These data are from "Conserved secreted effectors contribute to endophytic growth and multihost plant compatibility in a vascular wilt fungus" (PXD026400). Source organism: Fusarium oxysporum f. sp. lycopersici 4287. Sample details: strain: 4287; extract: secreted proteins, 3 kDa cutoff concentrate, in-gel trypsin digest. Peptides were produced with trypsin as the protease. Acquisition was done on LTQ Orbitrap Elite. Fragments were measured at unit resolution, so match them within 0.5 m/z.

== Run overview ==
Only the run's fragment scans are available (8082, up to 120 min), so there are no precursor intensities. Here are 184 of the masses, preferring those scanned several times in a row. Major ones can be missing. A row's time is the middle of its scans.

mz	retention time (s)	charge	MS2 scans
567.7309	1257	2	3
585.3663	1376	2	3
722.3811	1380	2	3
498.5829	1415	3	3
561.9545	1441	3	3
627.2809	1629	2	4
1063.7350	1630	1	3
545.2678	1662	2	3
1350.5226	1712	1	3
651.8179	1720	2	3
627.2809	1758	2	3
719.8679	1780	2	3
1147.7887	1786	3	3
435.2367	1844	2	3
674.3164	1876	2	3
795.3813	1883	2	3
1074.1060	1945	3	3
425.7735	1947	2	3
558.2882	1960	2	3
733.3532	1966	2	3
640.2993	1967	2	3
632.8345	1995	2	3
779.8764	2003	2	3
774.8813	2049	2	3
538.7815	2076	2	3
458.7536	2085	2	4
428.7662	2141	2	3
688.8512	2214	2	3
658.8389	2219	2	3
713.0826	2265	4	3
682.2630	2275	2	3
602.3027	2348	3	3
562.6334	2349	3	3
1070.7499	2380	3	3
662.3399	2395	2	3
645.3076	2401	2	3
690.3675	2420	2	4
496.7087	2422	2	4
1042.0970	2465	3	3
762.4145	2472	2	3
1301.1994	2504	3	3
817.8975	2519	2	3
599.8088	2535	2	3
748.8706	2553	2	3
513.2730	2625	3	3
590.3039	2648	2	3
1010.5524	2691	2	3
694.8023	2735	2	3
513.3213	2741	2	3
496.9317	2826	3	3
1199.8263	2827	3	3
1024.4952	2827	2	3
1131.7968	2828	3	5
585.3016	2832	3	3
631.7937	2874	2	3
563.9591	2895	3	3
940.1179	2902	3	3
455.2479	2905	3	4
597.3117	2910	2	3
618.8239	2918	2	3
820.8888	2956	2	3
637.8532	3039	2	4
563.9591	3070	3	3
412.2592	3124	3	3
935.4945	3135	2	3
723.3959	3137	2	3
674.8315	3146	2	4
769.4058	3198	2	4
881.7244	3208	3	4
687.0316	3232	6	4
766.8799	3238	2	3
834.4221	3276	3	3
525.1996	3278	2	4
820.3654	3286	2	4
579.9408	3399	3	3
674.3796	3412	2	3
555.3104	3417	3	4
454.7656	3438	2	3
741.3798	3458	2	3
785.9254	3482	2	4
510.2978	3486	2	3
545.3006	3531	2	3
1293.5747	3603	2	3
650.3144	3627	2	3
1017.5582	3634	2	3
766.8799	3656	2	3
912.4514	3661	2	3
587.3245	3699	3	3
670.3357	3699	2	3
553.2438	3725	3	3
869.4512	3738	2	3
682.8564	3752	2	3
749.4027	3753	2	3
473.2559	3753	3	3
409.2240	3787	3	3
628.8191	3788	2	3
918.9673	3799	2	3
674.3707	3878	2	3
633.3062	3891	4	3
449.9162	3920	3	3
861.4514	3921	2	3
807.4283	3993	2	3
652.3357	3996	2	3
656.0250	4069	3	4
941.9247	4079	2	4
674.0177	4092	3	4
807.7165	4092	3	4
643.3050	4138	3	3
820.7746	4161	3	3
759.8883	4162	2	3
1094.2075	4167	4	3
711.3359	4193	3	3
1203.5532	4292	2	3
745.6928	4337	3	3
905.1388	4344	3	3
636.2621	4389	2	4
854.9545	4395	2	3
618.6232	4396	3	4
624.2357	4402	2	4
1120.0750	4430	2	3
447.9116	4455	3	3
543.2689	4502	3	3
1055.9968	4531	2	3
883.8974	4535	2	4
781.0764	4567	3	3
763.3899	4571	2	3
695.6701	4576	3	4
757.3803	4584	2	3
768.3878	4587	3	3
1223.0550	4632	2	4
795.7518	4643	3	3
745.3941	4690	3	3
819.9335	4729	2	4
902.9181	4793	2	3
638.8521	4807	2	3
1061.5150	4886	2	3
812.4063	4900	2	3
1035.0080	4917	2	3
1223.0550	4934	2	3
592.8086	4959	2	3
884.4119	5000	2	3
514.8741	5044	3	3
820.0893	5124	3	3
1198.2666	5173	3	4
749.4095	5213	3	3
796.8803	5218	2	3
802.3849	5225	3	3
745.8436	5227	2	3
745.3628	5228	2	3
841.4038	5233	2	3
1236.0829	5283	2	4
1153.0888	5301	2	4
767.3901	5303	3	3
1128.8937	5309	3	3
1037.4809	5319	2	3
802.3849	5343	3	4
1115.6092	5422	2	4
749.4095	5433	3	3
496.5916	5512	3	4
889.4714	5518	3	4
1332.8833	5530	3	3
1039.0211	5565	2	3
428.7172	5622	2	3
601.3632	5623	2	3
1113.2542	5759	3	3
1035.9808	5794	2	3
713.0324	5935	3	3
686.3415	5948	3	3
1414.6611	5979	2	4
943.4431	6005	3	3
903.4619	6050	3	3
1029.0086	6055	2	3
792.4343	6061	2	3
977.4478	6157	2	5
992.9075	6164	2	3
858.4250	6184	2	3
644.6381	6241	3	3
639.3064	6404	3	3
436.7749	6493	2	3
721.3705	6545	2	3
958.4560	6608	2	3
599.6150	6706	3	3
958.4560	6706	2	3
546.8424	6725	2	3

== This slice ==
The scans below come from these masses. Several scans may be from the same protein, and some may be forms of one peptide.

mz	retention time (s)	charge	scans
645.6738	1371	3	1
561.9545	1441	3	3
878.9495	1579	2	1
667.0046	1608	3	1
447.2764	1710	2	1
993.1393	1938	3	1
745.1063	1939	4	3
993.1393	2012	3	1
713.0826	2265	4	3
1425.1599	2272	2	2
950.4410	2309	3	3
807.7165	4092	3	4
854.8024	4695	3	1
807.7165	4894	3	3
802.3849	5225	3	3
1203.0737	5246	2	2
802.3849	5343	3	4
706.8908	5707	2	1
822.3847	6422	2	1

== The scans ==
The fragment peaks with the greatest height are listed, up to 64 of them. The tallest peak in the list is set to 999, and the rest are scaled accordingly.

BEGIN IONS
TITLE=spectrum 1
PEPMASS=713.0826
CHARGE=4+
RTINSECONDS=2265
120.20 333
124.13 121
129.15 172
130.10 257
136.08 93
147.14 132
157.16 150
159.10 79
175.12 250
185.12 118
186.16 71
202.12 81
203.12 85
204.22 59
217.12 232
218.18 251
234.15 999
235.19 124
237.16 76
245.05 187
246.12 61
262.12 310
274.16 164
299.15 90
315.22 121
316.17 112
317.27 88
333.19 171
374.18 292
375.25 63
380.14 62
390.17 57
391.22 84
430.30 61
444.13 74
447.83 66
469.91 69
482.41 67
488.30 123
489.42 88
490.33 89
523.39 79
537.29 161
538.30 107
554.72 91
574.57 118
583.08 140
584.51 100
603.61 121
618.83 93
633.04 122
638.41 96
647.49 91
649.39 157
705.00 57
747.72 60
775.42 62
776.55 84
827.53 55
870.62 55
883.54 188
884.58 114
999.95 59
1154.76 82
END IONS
Fragment matches: 147.14: y1, 218.18: y2, 317.27: y3, 159.10: y3²⁺, 374.18: y4, 537.29: y5, 638.41: y6, 883.54: y9, 1154.76: y12, 488.30: y15³⁺, 999.95: y21²⁺, 262.12: b2, 333.19: b3, 390.17: b4, 649.39: b7, 618.83: b20³⁺, 129.15: y1-H2O, 130.10: y1-NH3, 299.15: y3-H2O, 245.05: b2-NH3, 315.22: b3-H2O, 430.30: b5-NH3, 234.15: a2, 120.20: imm F, 136.08: imm Y, 375.25: y4+i, 884.58: y9+i
Sequences that fit:
#1 NFAGGSDSDGQGHGTHVAGTIGSTTYGVAK (prob. 0.99)

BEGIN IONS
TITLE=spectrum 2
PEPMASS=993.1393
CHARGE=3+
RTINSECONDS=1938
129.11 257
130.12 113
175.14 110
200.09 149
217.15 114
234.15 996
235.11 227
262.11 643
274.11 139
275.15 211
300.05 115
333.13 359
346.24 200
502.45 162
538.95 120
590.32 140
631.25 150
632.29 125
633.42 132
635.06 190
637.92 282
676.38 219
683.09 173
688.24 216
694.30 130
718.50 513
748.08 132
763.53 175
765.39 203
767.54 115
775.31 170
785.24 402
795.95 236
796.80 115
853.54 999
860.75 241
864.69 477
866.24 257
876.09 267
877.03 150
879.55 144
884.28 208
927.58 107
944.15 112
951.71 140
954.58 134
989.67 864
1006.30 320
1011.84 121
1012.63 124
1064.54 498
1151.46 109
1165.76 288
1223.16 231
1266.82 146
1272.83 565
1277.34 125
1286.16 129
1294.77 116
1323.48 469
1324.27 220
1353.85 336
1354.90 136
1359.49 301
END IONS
Against scan 1, the neutral mass is about 128.09 Da heavier. Recurring here: scan 1's b2 and b3. Shifted by that mass: that scan's y1 to 275.15 (y2 here), y2 to 346.24 (y3 here), y4 to 502.45 (y5 here).
Fragment matches: 275.15: y2, 346.24: y3, 502.45: y5, 954.58: y9, 1353.85: y14, 1064.54: y22²⁺, 1294.77: y27²⁺, 1323.48: y28²⁺, 262.11: b2, 333.13: b3, 763.53: b16²⁺, 927.58: b20²⁺, 1012.63: b22²⁺, 129.11: y1-H2O, 631.25: b7-H2O, 234.15: a2, 1354.90: y14+i
Sequences that fit:
#1 NFAGGSDSDGQGHGTHVAGTIGSTTYGVAKK (prob. 0.99)

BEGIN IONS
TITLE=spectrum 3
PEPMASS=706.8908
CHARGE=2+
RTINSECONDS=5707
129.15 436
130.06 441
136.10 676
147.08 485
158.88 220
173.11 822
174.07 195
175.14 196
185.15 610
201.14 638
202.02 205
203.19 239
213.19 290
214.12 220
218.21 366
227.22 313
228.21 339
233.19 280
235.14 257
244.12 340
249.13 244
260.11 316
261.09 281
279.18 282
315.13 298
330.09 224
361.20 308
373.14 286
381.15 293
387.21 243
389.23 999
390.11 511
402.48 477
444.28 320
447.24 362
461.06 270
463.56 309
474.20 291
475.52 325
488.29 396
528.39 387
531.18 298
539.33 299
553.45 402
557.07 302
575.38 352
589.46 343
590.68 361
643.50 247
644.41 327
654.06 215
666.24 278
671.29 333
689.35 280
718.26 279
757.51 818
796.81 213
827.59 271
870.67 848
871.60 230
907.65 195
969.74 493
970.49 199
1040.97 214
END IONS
Fragment matches: 175.14: y1, 644.41: y5, 757.51: y6, 870.67: y7, 969.74: y8, 201.14: b2, 373.14: b4, 444.28: b5, 173.11: a2, 871.60: y7+i
Sequences that fit:
#1 AEDGAVILLENLR (prob. 0.99)

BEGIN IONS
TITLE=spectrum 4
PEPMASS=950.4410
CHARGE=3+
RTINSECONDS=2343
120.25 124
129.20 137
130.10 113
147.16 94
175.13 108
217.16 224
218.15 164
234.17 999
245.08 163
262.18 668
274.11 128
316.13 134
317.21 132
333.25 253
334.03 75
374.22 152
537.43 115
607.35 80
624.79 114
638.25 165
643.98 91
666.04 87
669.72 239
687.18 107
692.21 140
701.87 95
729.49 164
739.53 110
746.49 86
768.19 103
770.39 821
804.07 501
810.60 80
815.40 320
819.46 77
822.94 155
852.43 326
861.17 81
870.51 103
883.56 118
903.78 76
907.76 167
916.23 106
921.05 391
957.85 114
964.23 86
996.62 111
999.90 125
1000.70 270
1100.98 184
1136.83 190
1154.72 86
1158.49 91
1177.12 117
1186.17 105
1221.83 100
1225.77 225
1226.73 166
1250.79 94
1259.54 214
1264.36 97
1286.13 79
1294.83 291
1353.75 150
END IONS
Same neutral mass as scan 1, at another charge. The peaks in common include that scan's b3, y1, y4, y5, y6, y9, y12 and y21²⁺.
Fragment matches: 147.16: y1, 374.22: y4, 537.43: y5, 638.25: y6, 739.53: y7, 883.56: y9, 996.62: y10, 1154.72: y12, 1225.77: y13, 810.60: y17²⁺, 907.76: y19²⁺, 999.90: y21²⁺, 1100.98: y23²⁺, 1158.49: y24²⁺, 1294.83: y28²⁺, 262.18: b2, 333.25: b3, 129.20: y1-H2O, 245.08: b2-NH3, 316.13: b3-NH3, 804.07: b17-H2O²⁺, 234.17: a2, 1259.54: y27²⁺ or a14, 120.25: imm F, 1226.73: y13+i
Sequences that fit:
#1 NFAGGSDSDGQGHGTHVAGTIGSTTYGVAK (prob. 0.99)

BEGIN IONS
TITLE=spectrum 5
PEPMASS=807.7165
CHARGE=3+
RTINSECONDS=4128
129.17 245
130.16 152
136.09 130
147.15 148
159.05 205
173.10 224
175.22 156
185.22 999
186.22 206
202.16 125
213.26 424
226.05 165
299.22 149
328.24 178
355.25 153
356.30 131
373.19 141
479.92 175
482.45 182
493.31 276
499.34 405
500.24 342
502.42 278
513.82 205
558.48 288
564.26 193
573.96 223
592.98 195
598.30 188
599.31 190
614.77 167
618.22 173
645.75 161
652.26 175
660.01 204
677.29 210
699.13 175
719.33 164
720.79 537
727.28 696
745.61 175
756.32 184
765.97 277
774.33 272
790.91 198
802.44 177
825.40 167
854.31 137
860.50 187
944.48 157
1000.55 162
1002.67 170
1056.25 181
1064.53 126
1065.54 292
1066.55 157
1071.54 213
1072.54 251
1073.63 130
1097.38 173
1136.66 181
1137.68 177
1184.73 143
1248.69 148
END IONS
Fragment matches: 147.15: y1, 355.25: y3, 499.34: y5, 598.30: y6, 745.61: y7, 860.50: y8, 1064.53: y10, 1248.69: y12, 213.26: b2, 802.44: b9, 129.17: y1-H2O, 699.13: b16-H2O²⁺, 185.22: a2
Sequences that fit:
#1 VLGDDGSGTNSAVIAGM(ox)DFVSGHAK (prob. 0.90)

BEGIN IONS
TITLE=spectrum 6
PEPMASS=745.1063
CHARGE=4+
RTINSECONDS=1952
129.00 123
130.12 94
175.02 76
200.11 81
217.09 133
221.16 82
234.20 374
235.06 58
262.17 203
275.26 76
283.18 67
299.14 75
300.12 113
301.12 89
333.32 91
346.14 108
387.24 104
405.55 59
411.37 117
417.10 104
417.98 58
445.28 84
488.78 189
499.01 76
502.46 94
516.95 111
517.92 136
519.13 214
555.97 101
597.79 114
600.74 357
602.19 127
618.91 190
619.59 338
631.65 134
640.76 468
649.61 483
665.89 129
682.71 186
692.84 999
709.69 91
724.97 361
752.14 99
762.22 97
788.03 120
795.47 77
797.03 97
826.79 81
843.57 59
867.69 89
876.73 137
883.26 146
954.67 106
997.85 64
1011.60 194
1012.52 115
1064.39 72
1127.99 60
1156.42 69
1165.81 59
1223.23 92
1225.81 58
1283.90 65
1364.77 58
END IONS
The same neutral mass as scan 2, at another charge and at about the same time. Recurring here: that scan's b2, b3, y2, y5, y9 and y22²⁺.
Fragment matches: 275.26: y2, 445.28: y4, 502.46: y5, 867.69: y8, 954.67: y9, 1011.60: y10, 1225.81: y12, 795.47: y16²⁺, 1064.39: y22²⁺, 262.17: b2, 333.32: b3, 649.61: b7, 618.91: b20³⁺, 1156.42: y24-H2O²⁺, 234.20: a2
Sequences that fit:
#1 NFAGGSDSDGQGHGTHVAGTIGSTTYGVAKK (prob. 0.99)

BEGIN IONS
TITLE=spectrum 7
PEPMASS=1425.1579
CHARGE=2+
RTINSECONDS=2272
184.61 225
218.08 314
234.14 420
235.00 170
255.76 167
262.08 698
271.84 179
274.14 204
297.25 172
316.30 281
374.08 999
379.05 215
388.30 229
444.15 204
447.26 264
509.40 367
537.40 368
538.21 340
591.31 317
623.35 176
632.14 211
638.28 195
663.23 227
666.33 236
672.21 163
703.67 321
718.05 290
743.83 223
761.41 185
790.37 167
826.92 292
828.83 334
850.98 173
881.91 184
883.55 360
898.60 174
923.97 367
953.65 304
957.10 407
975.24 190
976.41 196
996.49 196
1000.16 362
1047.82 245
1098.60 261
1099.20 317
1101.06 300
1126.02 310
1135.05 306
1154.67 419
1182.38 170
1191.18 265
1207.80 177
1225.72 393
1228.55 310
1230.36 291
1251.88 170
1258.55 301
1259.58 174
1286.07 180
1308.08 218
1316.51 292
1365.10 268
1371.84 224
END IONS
Same neutral mass as scan 1, in a different charge state and at about the same time. Recurring here: that scan's b2, y2, y4, y5, y6, y9, y12 and y21²⁺.
Fragment matches: 218.08: y2, 374.08: y4, 537.40: y5, 638.28: y6, 883.55: y9, 996.49: y10, 1154.67: y12, 1225.72: y13, 1000.16: y21²⁺, 1101.06: y23²⁺, 262.08: b2, 447.26: b5, 1230.36: b13, 316.30: b3-NH3, 632.14: b7-NH3, 234.14: a2
Sequences that fit:
#1 NFAGGSDSDGQGHGTHVAGTIGSTTYGVAK (prob. 0.90)

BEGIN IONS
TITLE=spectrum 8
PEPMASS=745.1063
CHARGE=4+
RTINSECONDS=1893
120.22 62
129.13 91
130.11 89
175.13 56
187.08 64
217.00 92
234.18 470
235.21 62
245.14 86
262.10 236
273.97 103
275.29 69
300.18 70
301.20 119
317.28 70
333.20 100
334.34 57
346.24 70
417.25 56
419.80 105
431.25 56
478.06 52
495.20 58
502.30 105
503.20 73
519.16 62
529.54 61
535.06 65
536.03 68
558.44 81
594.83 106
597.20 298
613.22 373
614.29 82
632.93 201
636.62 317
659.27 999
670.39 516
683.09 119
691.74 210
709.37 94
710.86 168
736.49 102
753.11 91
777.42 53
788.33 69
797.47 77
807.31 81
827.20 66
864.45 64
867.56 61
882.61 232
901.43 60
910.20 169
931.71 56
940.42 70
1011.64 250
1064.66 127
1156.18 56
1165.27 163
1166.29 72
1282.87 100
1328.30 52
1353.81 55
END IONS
Same precursor as scan 6. Recurring here: scan 6's b2, b3, y2, y5, y8 and y10.
Fragment matches: 275.29: y2, 346.24: y3, 502.30: y5, 867.56: y8, 478.06: y9²⁺, 1011.64: y10, 1282.87: y13, 1353.81: y14, 1165.27: y24²⁺, 777.42: y24³⁺, 882.61: y28³⁺, 262.10: b2, 333.20: b3, 736.49: b8, 129.13: y1-H2O, 1156.18: y24-H2O²⁺, 245.14: b2-NH3, 234.18: a2, 613.22: y12²⁺ or b20-NH3³⁺, 120.22: imm F
Sequences that fit:
#1 NFAGGSDSDGQGHGTHVAGTIGSTTYGVAKK (prob. 0.90)

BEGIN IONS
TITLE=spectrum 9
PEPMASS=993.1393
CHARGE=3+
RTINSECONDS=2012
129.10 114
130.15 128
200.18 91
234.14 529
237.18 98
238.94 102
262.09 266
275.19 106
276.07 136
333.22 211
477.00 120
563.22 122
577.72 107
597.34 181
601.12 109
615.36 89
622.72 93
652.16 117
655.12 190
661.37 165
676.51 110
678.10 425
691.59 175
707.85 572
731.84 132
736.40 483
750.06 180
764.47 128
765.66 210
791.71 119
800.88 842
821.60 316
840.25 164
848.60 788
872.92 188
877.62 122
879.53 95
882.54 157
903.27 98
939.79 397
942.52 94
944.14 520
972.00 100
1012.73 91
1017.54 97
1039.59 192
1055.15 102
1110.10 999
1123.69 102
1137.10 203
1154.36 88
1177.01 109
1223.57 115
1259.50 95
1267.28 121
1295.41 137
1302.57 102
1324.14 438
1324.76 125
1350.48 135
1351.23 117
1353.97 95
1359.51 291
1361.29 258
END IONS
The same precursor as scan 2. Shared peaks include scan 2's b2, b3, b22²⁺, y2 and y14.
Fragment matches: 275.19: y2, 1353.97: y14, 972.00: y20²⁺, 262.09: b2, 333.22: b3, 736.40: b8, 848.60: b18²⁺, 1012.73: b22²⁺, 1267.28: b27²⁺, 129.10: y1-H2O, 130.15: y1-NH3, 234.14: a2, 1259.50: a14
Sequences that fit:
#1 NFAGGSDSDGQGHGTHVAGTIGSTTYGVAKK (prob. 0.90)

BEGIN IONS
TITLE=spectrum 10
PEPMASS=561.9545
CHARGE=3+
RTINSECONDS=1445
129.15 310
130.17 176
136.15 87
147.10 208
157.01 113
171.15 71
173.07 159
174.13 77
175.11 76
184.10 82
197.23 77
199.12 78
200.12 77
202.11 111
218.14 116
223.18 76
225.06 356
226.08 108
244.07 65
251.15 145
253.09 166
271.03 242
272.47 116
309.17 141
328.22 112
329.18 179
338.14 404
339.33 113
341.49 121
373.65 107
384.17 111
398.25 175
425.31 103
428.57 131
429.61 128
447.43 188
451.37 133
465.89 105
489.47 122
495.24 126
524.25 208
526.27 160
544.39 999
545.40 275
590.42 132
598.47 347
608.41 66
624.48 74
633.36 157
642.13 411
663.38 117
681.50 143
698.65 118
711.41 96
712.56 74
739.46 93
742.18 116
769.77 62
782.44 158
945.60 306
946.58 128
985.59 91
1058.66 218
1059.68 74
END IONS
Fragment matches: 147.10: y1, 218.14: y2, 447.43: y4, 544.39: y5, 681.50: y6, 341.49: y6²⁺, 782.44: y7, 945.60: y8, 1058.66: y9, 598.47: y10²⁺, 642.13: y11²⁺, 428.57: y11³⁺, 698.65: y12²⁺, 742.18: y13²⁺, 495.24: y13³⁺, 524.25: y14³⁺, 202.11: b3, 739.46: b8, 769.77: b15²⁺, 129.15: y1-H2O, 184.10: b3-H2O, 608.41: b7-H2O, 985.59: b10-H2O, 136.15: imm Y, 545.40: y5+i, 946.58: y8+i, 1059.68: y9+i
Sequences that fit:
#1 GGSSISHLYTHPTQAK (prob. 0.99)

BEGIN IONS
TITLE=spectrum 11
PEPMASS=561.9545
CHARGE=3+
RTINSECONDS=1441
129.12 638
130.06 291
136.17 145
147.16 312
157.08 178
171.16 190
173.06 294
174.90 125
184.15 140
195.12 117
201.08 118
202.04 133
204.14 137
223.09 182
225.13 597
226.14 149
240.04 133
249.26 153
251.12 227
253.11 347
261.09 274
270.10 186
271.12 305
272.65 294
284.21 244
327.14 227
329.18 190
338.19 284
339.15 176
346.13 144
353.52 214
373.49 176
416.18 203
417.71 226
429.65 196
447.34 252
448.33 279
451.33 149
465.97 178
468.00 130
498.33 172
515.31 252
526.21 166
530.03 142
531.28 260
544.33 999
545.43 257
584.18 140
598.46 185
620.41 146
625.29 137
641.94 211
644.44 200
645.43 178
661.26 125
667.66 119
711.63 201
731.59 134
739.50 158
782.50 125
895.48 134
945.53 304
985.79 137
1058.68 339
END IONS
The same precursor as scan 10 and at about the same time. The peaks in common include that scan's y1, y4, y5, y7, y8, y9, y10²⁺ and y11²⁺.
Fragment matches: 147.16: y1, 346.13: y3, 447.34: y4, 544.33: y5, 782.50: y7, 945.53: y8, 1058.68: y9, 530.03: y9²⁺, 598.46: y10²⁺, 641.94: y11²⁺, 202.04: b3, 739.50: b8, 129.12: y1-H2O, 329.18: y3-NH3, 184.15: b3-H2O, 271.12: b4-H2O, 136.17: imm Y, 545.43: y5+i
Sequences that fit:
#1 GGSSISHLYTHPTQAK (prob. 0.99)

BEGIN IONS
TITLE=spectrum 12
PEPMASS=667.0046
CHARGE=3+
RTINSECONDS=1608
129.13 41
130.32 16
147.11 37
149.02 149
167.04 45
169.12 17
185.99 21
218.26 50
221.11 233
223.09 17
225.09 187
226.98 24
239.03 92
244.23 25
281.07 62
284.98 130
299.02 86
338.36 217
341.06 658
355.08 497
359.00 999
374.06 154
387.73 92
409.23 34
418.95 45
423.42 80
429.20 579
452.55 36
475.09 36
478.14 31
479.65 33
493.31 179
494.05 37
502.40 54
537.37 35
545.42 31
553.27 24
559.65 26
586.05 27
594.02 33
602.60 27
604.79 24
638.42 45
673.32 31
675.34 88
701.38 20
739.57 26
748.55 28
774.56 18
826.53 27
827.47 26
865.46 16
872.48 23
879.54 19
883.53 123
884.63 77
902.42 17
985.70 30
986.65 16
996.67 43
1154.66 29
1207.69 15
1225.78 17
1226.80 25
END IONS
Relative to scan 4, this peptide measures about 850.31 Da lighter. Recurring here: scan 4's y1, y5, y6, y7, y9, y10, y12 and y13.
Fragment matches: 147.11: y1, 218.26: y2, 537.37: y5, 638.42: y6, 739.57: y7, 826.53: y8, 883.53: y9, 996.67: y10, 1154.66: y12, 1225.78: y13, 675.34: b7, 338.36: b7²⁺, 387.73: b8²⁺, 423.42: b9²⁺, 902.42: b10, 502.40: b11²⁺, 129.13: y1-H2O, 225.09: b3-H2O, 493.31: b11-H2O²⁺, 409.23: a5, 884.63: y9+i
Sequences that fit:
#1 GQGHGTHVAGTIGSTTYGVAK (prob. 0.99)

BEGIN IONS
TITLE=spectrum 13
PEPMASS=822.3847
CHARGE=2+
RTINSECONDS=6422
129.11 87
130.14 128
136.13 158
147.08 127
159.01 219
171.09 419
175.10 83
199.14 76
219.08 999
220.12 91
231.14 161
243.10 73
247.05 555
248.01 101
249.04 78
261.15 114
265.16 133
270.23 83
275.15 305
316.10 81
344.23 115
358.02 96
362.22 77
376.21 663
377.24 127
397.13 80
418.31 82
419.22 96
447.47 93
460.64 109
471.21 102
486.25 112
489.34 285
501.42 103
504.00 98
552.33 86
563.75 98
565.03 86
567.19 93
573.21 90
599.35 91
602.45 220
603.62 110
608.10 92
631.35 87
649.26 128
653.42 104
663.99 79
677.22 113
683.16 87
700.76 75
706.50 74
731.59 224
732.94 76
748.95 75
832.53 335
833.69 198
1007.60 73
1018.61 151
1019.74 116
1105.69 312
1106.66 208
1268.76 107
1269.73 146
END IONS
Fragment matches: 147.08: y1, 275.15: y3, 489.34: y5, 602.45: y6, 731.59: y7, 832.53: y8, 1018.61: y9, 1105.69: y10, 1268.76: y11, 247.05: b2, 129.11: y1-H2O, 130.14: y1-NH3, 608.10: b5-H2O, 219.08: a2, 376.21: y4 or b3, 136.13: imm Y, 159.01: imm W, 603.62: y6+i, 833.69: y8+i, 1019.74: y9+i, 1106.66: y10+i
Sequences that fit:
#1 DMEYSWTELLTGAK (prob. 0.99)

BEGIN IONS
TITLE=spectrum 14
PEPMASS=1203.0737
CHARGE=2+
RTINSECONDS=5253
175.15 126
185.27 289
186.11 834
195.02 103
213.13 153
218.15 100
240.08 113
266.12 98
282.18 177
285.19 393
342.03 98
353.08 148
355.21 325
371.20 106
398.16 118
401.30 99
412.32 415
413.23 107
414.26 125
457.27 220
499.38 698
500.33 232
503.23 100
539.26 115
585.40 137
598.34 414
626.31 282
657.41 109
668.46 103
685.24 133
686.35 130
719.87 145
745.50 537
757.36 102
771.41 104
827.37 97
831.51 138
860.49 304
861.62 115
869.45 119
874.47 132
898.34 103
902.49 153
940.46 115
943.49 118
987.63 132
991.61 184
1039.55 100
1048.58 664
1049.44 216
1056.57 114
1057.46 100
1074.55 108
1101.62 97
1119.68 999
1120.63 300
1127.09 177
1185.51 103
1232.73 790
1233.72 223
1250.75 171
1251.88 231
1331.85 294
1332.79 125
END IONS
Relative to scan 5, the neutral mass is about 15.99 Da lighter. Recurring here: that scan's b2, y3, y5, y6, y7 and y8. Moved by the same mass: scan 5's y10 to 1048.58, y12 to 1232.73.
Fragment matches: 218.15: y2, 355.21: y3, 412.32: y4, 499.38: y5, 598.34: y6, 745.50: y7, 860.49: y8, 991.61: y9, 1048.58: y10, 1119.68: y11, 1232.73: y12, 1331.85: y13, 213.13: b2, 500.33: b5, 1074.55: b12, 1101.62: y11-H2O, 539.26: b6-H2O, 626.31: b7-H2O, 1056.57: b12-H2O, 185.27: a2, 413.23: y4+i, 861.62: y8+i, 1049.44: y10+i, 1120.63: y11+i, 1233.72: y12+i, 1332.79: y13+i
Sequences that fit:
#1 VLGDDGSGTNSAVIAGMDFVSGHAK (prob. 0.99)

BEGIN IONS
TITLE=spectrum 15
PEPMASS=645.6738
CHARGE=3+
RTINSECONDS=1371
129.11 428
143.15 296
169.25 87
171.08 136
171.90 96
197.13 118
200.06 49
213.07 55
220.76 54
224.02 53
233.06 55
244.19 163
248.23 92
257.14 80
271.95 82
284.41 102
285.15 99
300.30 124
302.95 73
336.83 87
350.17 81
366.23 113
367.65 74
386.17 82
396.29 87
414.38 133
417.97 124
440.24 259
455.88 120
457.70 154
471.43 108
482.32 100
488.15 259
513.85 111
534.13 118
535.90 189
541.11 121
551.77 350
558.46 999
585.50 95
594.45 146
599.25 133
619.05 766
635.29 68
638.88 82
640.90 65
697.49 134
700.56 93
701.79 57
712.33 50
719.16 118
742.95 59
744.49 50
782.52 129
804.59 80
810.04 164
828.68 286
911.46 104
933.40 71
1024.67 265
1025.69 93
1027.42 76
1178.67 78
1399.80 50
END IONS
Fragment matches: 244.19: y2, 599.25: y5, 828.68: y7, 1024.67: y9, 719.16: y13²⁺, 171.08: b2, 300.30: b3, 782.52: b8, 911.46: b9, 129.11: y1-H2O, 482.32: b5-NH3, 143.15: a2, 471.43: a5, 1025.69: y9+i
Sequences that fit:
#1 AVEAKPDAEPVTKPEEPK (prob. 0.85)

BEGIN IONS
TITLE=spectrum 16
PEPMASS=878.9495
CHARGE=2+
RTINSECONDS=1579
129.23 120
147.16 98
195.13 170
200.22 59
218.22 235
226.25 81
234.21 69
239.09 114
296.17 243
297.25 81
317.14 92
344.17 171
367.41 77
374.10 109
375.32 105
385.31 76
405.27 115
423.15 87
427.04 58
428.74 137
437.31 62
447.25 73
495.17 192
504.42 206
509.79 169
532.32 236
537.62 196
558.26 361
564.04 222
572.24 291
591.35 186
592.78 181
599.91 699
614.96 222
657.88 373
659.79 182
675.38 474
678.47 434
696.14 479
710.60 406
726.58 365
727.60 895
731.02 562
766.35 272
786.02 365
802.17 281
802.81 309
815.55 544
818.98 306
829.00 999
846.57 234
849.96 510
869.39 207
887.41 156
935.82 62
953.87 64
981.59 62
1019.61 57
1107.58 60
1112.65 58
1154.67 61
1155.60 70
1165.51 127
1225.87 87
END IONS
Relative to scan 12, this peptide measures about 242.11 Da lighter. The peaks in common include scan 12's y1, y2, y12 and y13.
Fragment matches: 147.16: y1, 218.22: y2, 317.14: y3, 374.10: y4, 1154.67: y12, 1225.87: y13, 195.13: b2, 296.17: b3, 532.32: b5, 509.79: b11²⁺, 129.23: y1-H2O, 200.22: y2-H2O, 405.27: a4, 504.42: a5
Sequences that fit:
#1 HGTHVAGTIGSTTYGVAK (prob. 0.90)

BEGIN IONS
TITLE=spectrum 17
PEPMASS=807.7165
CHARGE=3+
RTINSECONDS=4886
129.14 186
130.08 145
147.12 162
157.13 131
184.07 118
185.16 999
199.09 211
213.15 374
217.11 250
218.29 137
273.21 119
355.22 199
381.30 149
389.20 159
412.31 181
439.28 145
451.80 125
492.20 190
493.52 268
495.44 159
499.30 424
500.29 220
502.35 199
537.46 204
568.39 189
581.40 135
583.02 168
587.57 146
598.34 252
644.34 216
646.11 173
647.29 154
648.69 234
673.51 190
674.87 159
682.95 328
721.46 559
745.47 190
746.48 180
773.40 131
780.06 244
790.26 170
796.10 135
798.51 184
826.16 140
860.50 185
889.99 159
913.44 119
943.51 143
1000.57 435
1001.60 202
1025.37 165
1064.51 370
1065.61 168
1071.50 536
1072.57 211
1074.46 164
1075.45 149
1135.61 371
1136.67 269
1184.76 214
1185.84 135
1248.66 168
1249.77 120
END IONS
Same precursor as scan 5, but 13 min later. The peaks in common include scan 5's y1, y3, y5, y6, y7, y8, y10 and y12.
Fragment matches: 147.12: y1, 355.22: y3, 412.31: y4, 499.30: y5, 598.34: y6, 745.47: y7, 860.50: y8, 1064.51: y10, 1135.61: y11, 1248.66: y12, 213.15: b2, 644.34: b7, 1074.46: b12, 129.14: y1-H2O, 185.16: a2, 568.39: y11²⁺ or y17-H2O³⁺, 1065.61: y10+i, 1136.67: y11+i, 1249.77: y12+i
Sequences that fit:
#1 VLGDDGSGTNSAVIAGM(ox)DFVSGHAK (prob. 0.99)

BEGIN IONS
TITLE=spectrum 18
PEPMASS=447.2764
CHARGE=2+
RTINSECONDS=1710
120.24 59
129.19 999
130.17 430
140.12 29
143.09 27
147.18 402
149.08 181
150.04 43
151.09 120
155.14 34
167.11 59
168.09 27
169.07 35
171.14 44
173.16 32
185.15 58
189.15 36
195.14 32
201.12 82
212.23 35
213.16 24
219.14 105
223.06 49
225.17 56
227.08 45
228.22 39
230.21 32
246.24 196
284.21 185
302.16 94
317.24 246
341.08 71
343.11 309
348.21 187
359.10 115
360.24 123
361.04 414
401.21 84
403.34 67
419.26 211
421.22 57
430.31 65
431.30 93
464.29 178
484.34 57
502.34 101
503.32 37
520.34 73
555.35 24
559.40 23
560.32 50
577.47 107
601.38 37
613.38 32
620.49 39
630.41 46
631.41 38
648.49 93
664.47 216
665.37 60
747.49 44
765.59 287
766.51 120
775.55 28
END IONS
Fragment matches: 147.18: y1, 246.24: y2, 464.29: y4, 577.47: y5, 664.47: y6, 765.59: y7, 230.21: b2, 430.31: b4, 648.49: b6, 129.19: y1-H2O, 212.23: b2-H2O, 630.41: b6-H2O, 317.24: y3 or b3, 120.24: imm F, 665.37: y6+i, 766.51: y7+i
Sequences that fit:
#1 KTSLFAVK (prob. 0.99)

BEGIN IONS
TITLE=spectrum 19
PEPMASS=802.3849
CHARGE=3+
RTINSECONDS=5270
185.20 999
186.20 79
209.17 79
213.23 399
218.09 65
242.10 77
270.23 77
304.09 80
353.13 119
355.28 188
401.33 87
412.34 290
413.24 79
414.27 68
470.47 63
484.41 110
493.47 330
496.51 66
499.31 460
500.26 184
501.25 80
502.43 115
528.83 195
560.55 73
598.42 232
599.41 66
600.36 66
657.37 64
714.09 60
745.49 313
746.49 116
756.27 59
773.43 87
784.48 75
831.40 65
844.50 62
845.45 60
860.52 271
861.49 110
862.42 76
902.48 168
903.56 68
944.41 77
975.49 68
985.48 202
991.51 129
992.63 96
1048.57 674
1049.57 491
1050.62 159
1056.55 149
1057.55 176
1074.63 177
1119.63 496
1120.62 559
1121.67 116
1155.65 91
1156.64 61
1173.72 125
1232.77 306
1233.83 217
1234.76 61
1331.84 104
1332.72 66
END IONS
Same neutral mass as scan 14, in a different charge state and at about the same time. Shared peaks include that scan's y6, y7, y8, y9, y10, y11, y12 and y13.
Fragment matches: 218.09: y2, 355.28: y3, 412.34: y4, 499.31: y5, 598.42: y6, 745.49: y7, 860.52: y8, 991.51: y9, 496.51: y9²⁺, 1048.57: y10, 1119.63: y11, 560.55: y11²⁺, 1232.77: y12, 1331.84: y13, 213.23: b2, 270.23: b3, 502.43: b11²⁺, 1074.63: b12, 1173.72: b13, 773.43: b17²⁺, 784.48: b9-H2O, 985.48: b11-H2O, 1056.55: b12-H2O, 1057.55: b12-NH3, 528.83: b12-H2O²⁺, 1155.65: b13-H2O, 185.20: a2, 975.49: a11, 413.24: y4+i, 599.41: y6+i, 746.49: y7+i, 861.49: y8+i, 992.63: y9+i, 1049.57: y10+i, 1233.83: y12+i, 1332.72: y13+i
Sequences that fit:
#1 VLGDDGSGTNSAVIAGMDFVSGHAK (prob. 0.99)

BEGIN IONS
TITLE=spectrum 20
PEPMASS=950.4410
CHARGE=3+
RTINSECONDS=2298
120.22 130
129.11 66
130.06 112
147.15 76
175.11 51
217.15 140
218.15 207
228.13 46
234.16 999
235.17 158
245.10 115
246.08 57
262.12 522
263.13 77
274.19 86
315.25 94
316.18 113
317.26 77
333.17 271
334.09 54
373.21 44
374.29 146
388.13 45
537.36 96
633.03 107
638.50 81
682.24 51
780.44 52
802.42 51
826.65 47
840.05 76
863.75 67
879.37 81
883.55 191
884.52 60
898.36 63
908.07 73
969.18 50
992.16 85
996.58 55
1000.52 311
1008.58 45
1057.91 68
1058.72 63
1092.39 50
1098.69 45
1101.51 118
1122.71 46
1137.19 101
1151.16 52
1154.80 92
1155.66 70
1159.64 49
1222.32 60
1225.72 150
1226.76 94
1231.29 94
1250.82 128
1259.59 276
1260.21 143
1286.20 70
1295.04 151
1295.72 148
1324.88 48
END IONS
The same precursor as scan 4. Shared peaks include that scan's y4, y5, y6, y9, y10, y12, y13 and y28²⁺.
Fragment matches: 147.15: y1, 218.15: y2, 374.29: y4, 537.36: y5, 638.50: y6, 883.55: y9, 996.58: y10, 1154.80: y12, 1225.72: y13, 1324.88: y14, 879.37: y18²⁺, 1101.51: y23²⁺, 1295.04: y28²⁺, 262.12: b2, 333.17: b3, 129.11: y1-H2O, 130.06: y1-NH3, 245.10: b2-NH3, 315.25: b3-H2O, 316.18: b3-NH3, 373.21: b4-NH3, 234.16: a2, 120.22: imm F, 884.52: y9+i, 1155.66: y12+i, 1226.76: y13+i
Sequences that fit:
#1 NFAGGSDSDGQGHGTHVAGTIGSTTYGVAK (prob. 0.99)

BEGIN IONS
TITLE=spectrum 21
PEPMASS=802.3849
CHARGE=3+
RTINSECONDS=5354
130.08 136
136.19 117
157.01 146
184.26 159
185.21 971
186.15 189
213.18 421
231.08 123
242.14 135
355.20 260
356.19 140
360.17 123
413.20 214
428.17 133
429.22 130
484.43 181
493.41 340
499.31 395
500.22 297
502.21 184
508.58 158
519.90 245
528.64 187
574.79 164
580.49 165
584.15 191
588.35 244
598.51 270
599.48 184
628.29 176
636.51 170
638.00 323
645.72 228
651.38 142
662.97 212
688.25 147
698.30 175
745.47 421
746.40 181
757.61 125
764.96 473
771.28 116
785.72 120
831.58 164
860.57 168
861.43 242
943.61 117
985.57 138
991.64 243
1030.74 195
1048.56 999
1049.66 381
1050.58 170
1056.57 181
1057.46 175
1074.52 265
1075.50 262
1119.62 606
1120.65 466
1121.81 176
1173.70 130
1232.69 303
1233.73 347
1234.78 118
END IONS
Same precursor as scan 19. Recurring here: scan 19's y5, y6, y7, y8, y9, y10, y11 and y12.
Fragment matches: 355.20: y3, 499.31: y5, 598.51: y6, 745.47: y7, 860.57: y8, 991.64: y9, 1048.56: y10, 1119.62: y11, 1232.69: y12, 588.35: y18³⁺, 213.18: b2, 1074.52: b12, 1173.70: b13, 985.57: b11-H2O, 1056.57: b12-H2O, 185.21: a2, 746.40: y7+i, 1049.66: y10+i, 1120.65: y11+i
Sequences that fit:
#1 VLGDDGSGTNSAVIAGMDFVSGHAK (prob. 0.99)

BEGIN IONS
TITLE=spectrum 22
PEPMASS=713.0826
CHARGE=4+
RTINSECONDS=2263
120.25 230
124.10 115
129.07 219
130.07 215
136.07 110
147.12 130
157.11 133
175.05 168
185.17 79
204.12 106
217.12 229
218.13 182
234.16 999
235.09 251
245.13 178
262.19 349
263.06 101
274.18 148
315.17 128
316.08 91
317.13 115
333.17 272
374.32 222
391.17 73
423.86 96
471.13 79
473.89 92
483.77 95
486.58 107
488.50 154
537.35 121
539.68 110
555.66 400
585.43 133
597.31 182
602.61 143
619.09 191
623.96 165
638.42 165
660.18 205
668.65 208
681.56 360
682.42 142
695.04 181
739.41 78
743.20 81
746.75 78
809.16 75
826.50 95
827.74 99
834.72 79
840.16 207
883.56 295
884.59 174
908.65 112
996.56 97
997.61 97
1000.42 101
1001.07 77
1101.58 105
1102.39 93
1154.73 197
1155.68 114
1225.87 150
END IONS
Same precursor as scan 1 and at about the same time. The peaks in common include scan 1's b3, y1, y3, y4, y5, y6, y9 and y12.
Fragment matches: 147.12: y1, 317.13: y3, 374.32: y4, 537.35: y5, 638.42: y6, 739.41: y7, 826.50: y8, 883.56: y9, 996.56: y10, 1154.73: y12, 262.19: b2, 333.17: b3, 695.04: b15²⁺, 245.13: b2-NH3, 315.17: b3-H2O, 234.16: a2, 120.25: imm F, 136.07: imm Y, 884.59: y9+i, 1155.68: y12+i
Sequences that fit:
#1 NFAGGSDSDGQGHGTHVAGTIGSTTYGVAK (prob. 0.99)

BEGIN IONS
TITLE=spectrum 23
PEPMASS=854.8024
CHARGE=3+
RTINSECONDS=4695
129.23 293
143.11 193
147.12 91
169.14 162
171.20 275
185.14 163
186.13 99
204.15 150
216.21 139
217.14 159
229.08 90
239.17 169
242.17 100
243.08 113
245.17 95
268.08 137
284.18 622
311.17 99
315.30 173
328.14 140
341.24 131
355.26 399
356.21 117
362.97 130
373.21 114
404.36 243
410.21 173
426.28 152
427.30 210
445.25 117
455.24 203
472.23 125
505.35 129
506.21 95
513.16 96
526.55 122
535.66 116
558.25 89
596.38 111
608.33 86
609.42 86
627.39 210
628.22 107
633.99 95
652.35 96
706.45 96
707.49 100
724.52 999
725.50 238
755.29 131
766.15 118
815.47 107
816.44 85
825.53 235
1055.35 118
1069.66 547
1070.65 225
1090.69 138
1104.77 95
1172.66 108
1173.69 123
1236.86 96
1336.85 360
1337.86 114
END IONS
Fragment matches: 147.12: y1, 315.30: y3, 627.39: y6, 724.52: y7, 362.97: y7²⁺, 825.53: y8, 1069.66: y10, 1336.85: y13, 1055.35: y20²⁺, 1104.77: y21²⁺, 171.20: b2, 284.18: b3, 355.26: b4, 129.23: y1-H2O, 609.42: y6-H2O, 706.45: y7-H2O, 707.49: y7-NH3, 356.21: b4+i, 628.22: y6+i, 725.50: y7+i, 1070.65: y10+i, 1337.86: y13+i
Sequences that fit:
#1 GLLAVNQDSLSKPAVPFTPPNTPAK (prob. 0.99)

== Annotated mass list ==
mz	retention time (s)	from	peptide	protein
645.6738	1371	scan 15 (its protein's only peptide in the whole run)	AVEAKPDAEPVTKPEEPK	AMP-activated protein kinase glycogen-binding domain-containing protein (A0A0J9UUG4) (rests on one peptide)
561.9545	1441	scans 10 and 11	GGSSISHLYTHPTQAK	NADH:ubiquinone oxidoreductase intermediate-associated protein 30 domain-containing protein (A0A2H3TQZ4)
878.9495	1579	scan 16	HGTHVAGTIGSTTYGVAK	Cuticle-degrading protease (A0A0J9VNU2)
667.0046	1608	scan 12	GQGHGTHVAGTIGSTTYGVAK	Cuticle-degrading protease (A0A0J9VNU2)
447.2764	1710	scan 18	KTSLFAVK	Cuticle-degrading protease (A0A0J9VNU2)
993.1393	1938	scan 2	NFAGGSDSDGQGHGTHVAGTIGSTTYGVAKK	Cuticle-degrading protease (A0A0J9VNU2)
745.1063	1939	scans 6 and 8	NFAGGSDSDGQGHGTHVAGTIGSTTYGVAKK	Cuticle-degrading protease (A0A0J9VNU2)
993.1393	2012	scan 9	NFAGGSDSDGQGHGTHVAGTIGSTTYGVAKK	Cuticle-degrading protease (A0A0J9VNU2)
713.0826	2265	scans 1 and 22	NFAGGSDSDGQGHGTHVAGTIGSTTYGVAK	Cuticle-degrading protease (A0A0J9VNU2)
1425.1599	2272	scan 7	NFAGGSDSDGQGHGTHVAGTIGSTTYGVAK	Cuticle-degrading protease (A0A0J9VNU2)
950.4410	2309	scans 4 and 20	NFAGGSDSDGQGHGTHVAGTIGSTTYGVAK	Cuticle-degrading protease (A0A0J9VNU2)
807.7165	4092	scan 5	VLGDDGSGTNSAVIAGM(ox)DFVSGHAK	Cuticle-degrading protease (A0A0J9VNU2)
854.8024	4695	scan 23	GLLAVNQDSLSKPAVPFTPPNTPAK	Alpha-galactosidase (A0A0J9UNI4)
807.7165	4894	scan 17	VLGDDGSGTNSAVIAGM(ox)DFVSGHAK	Cuticle-degrading protease (A0A0J9VNU2)
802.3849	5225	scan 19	VLGDDGSGTNSAVIAGMDFVSGHAK	Cuticle-degrading protease (A0A0J9VNU2)
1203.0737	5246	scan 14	VLGDDGSGTNSAVIAGMDFVSGHAK	Cuticle-degrading protease (A0A0J9VNU2)
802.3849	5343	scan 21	VLGDDGSGTNSAVIAGMDFVSGHAK	Cuticle-degrading protease (A0A0J9VNU2)
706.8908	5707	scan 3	AEDGAVILLENLR	Phosphoglycerate kinase (A0A0J9VL90)
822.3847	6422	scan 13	DMEYSWTELLTGAK	Alpha-galactosidase (A0A0J9UNI4)

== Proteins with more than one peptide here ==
- Scans 1, 2, 4, 5, 6, 7, 8, 9, 12, 14, 16, 17, 18, 19, 20, 21 and 22: 6 peptides of Cuticle-degrading protease (FOXG_12263, A0A0J9VNU2). These scans cover residues 168-230 of its 397 residues.
- Scans 13 and 23: 2 peptides of Alpha-galactosidase (FOXG_04398, A0A0J9UNI4). These scans cover residues 307-331 and 373-386 of its 409 residues.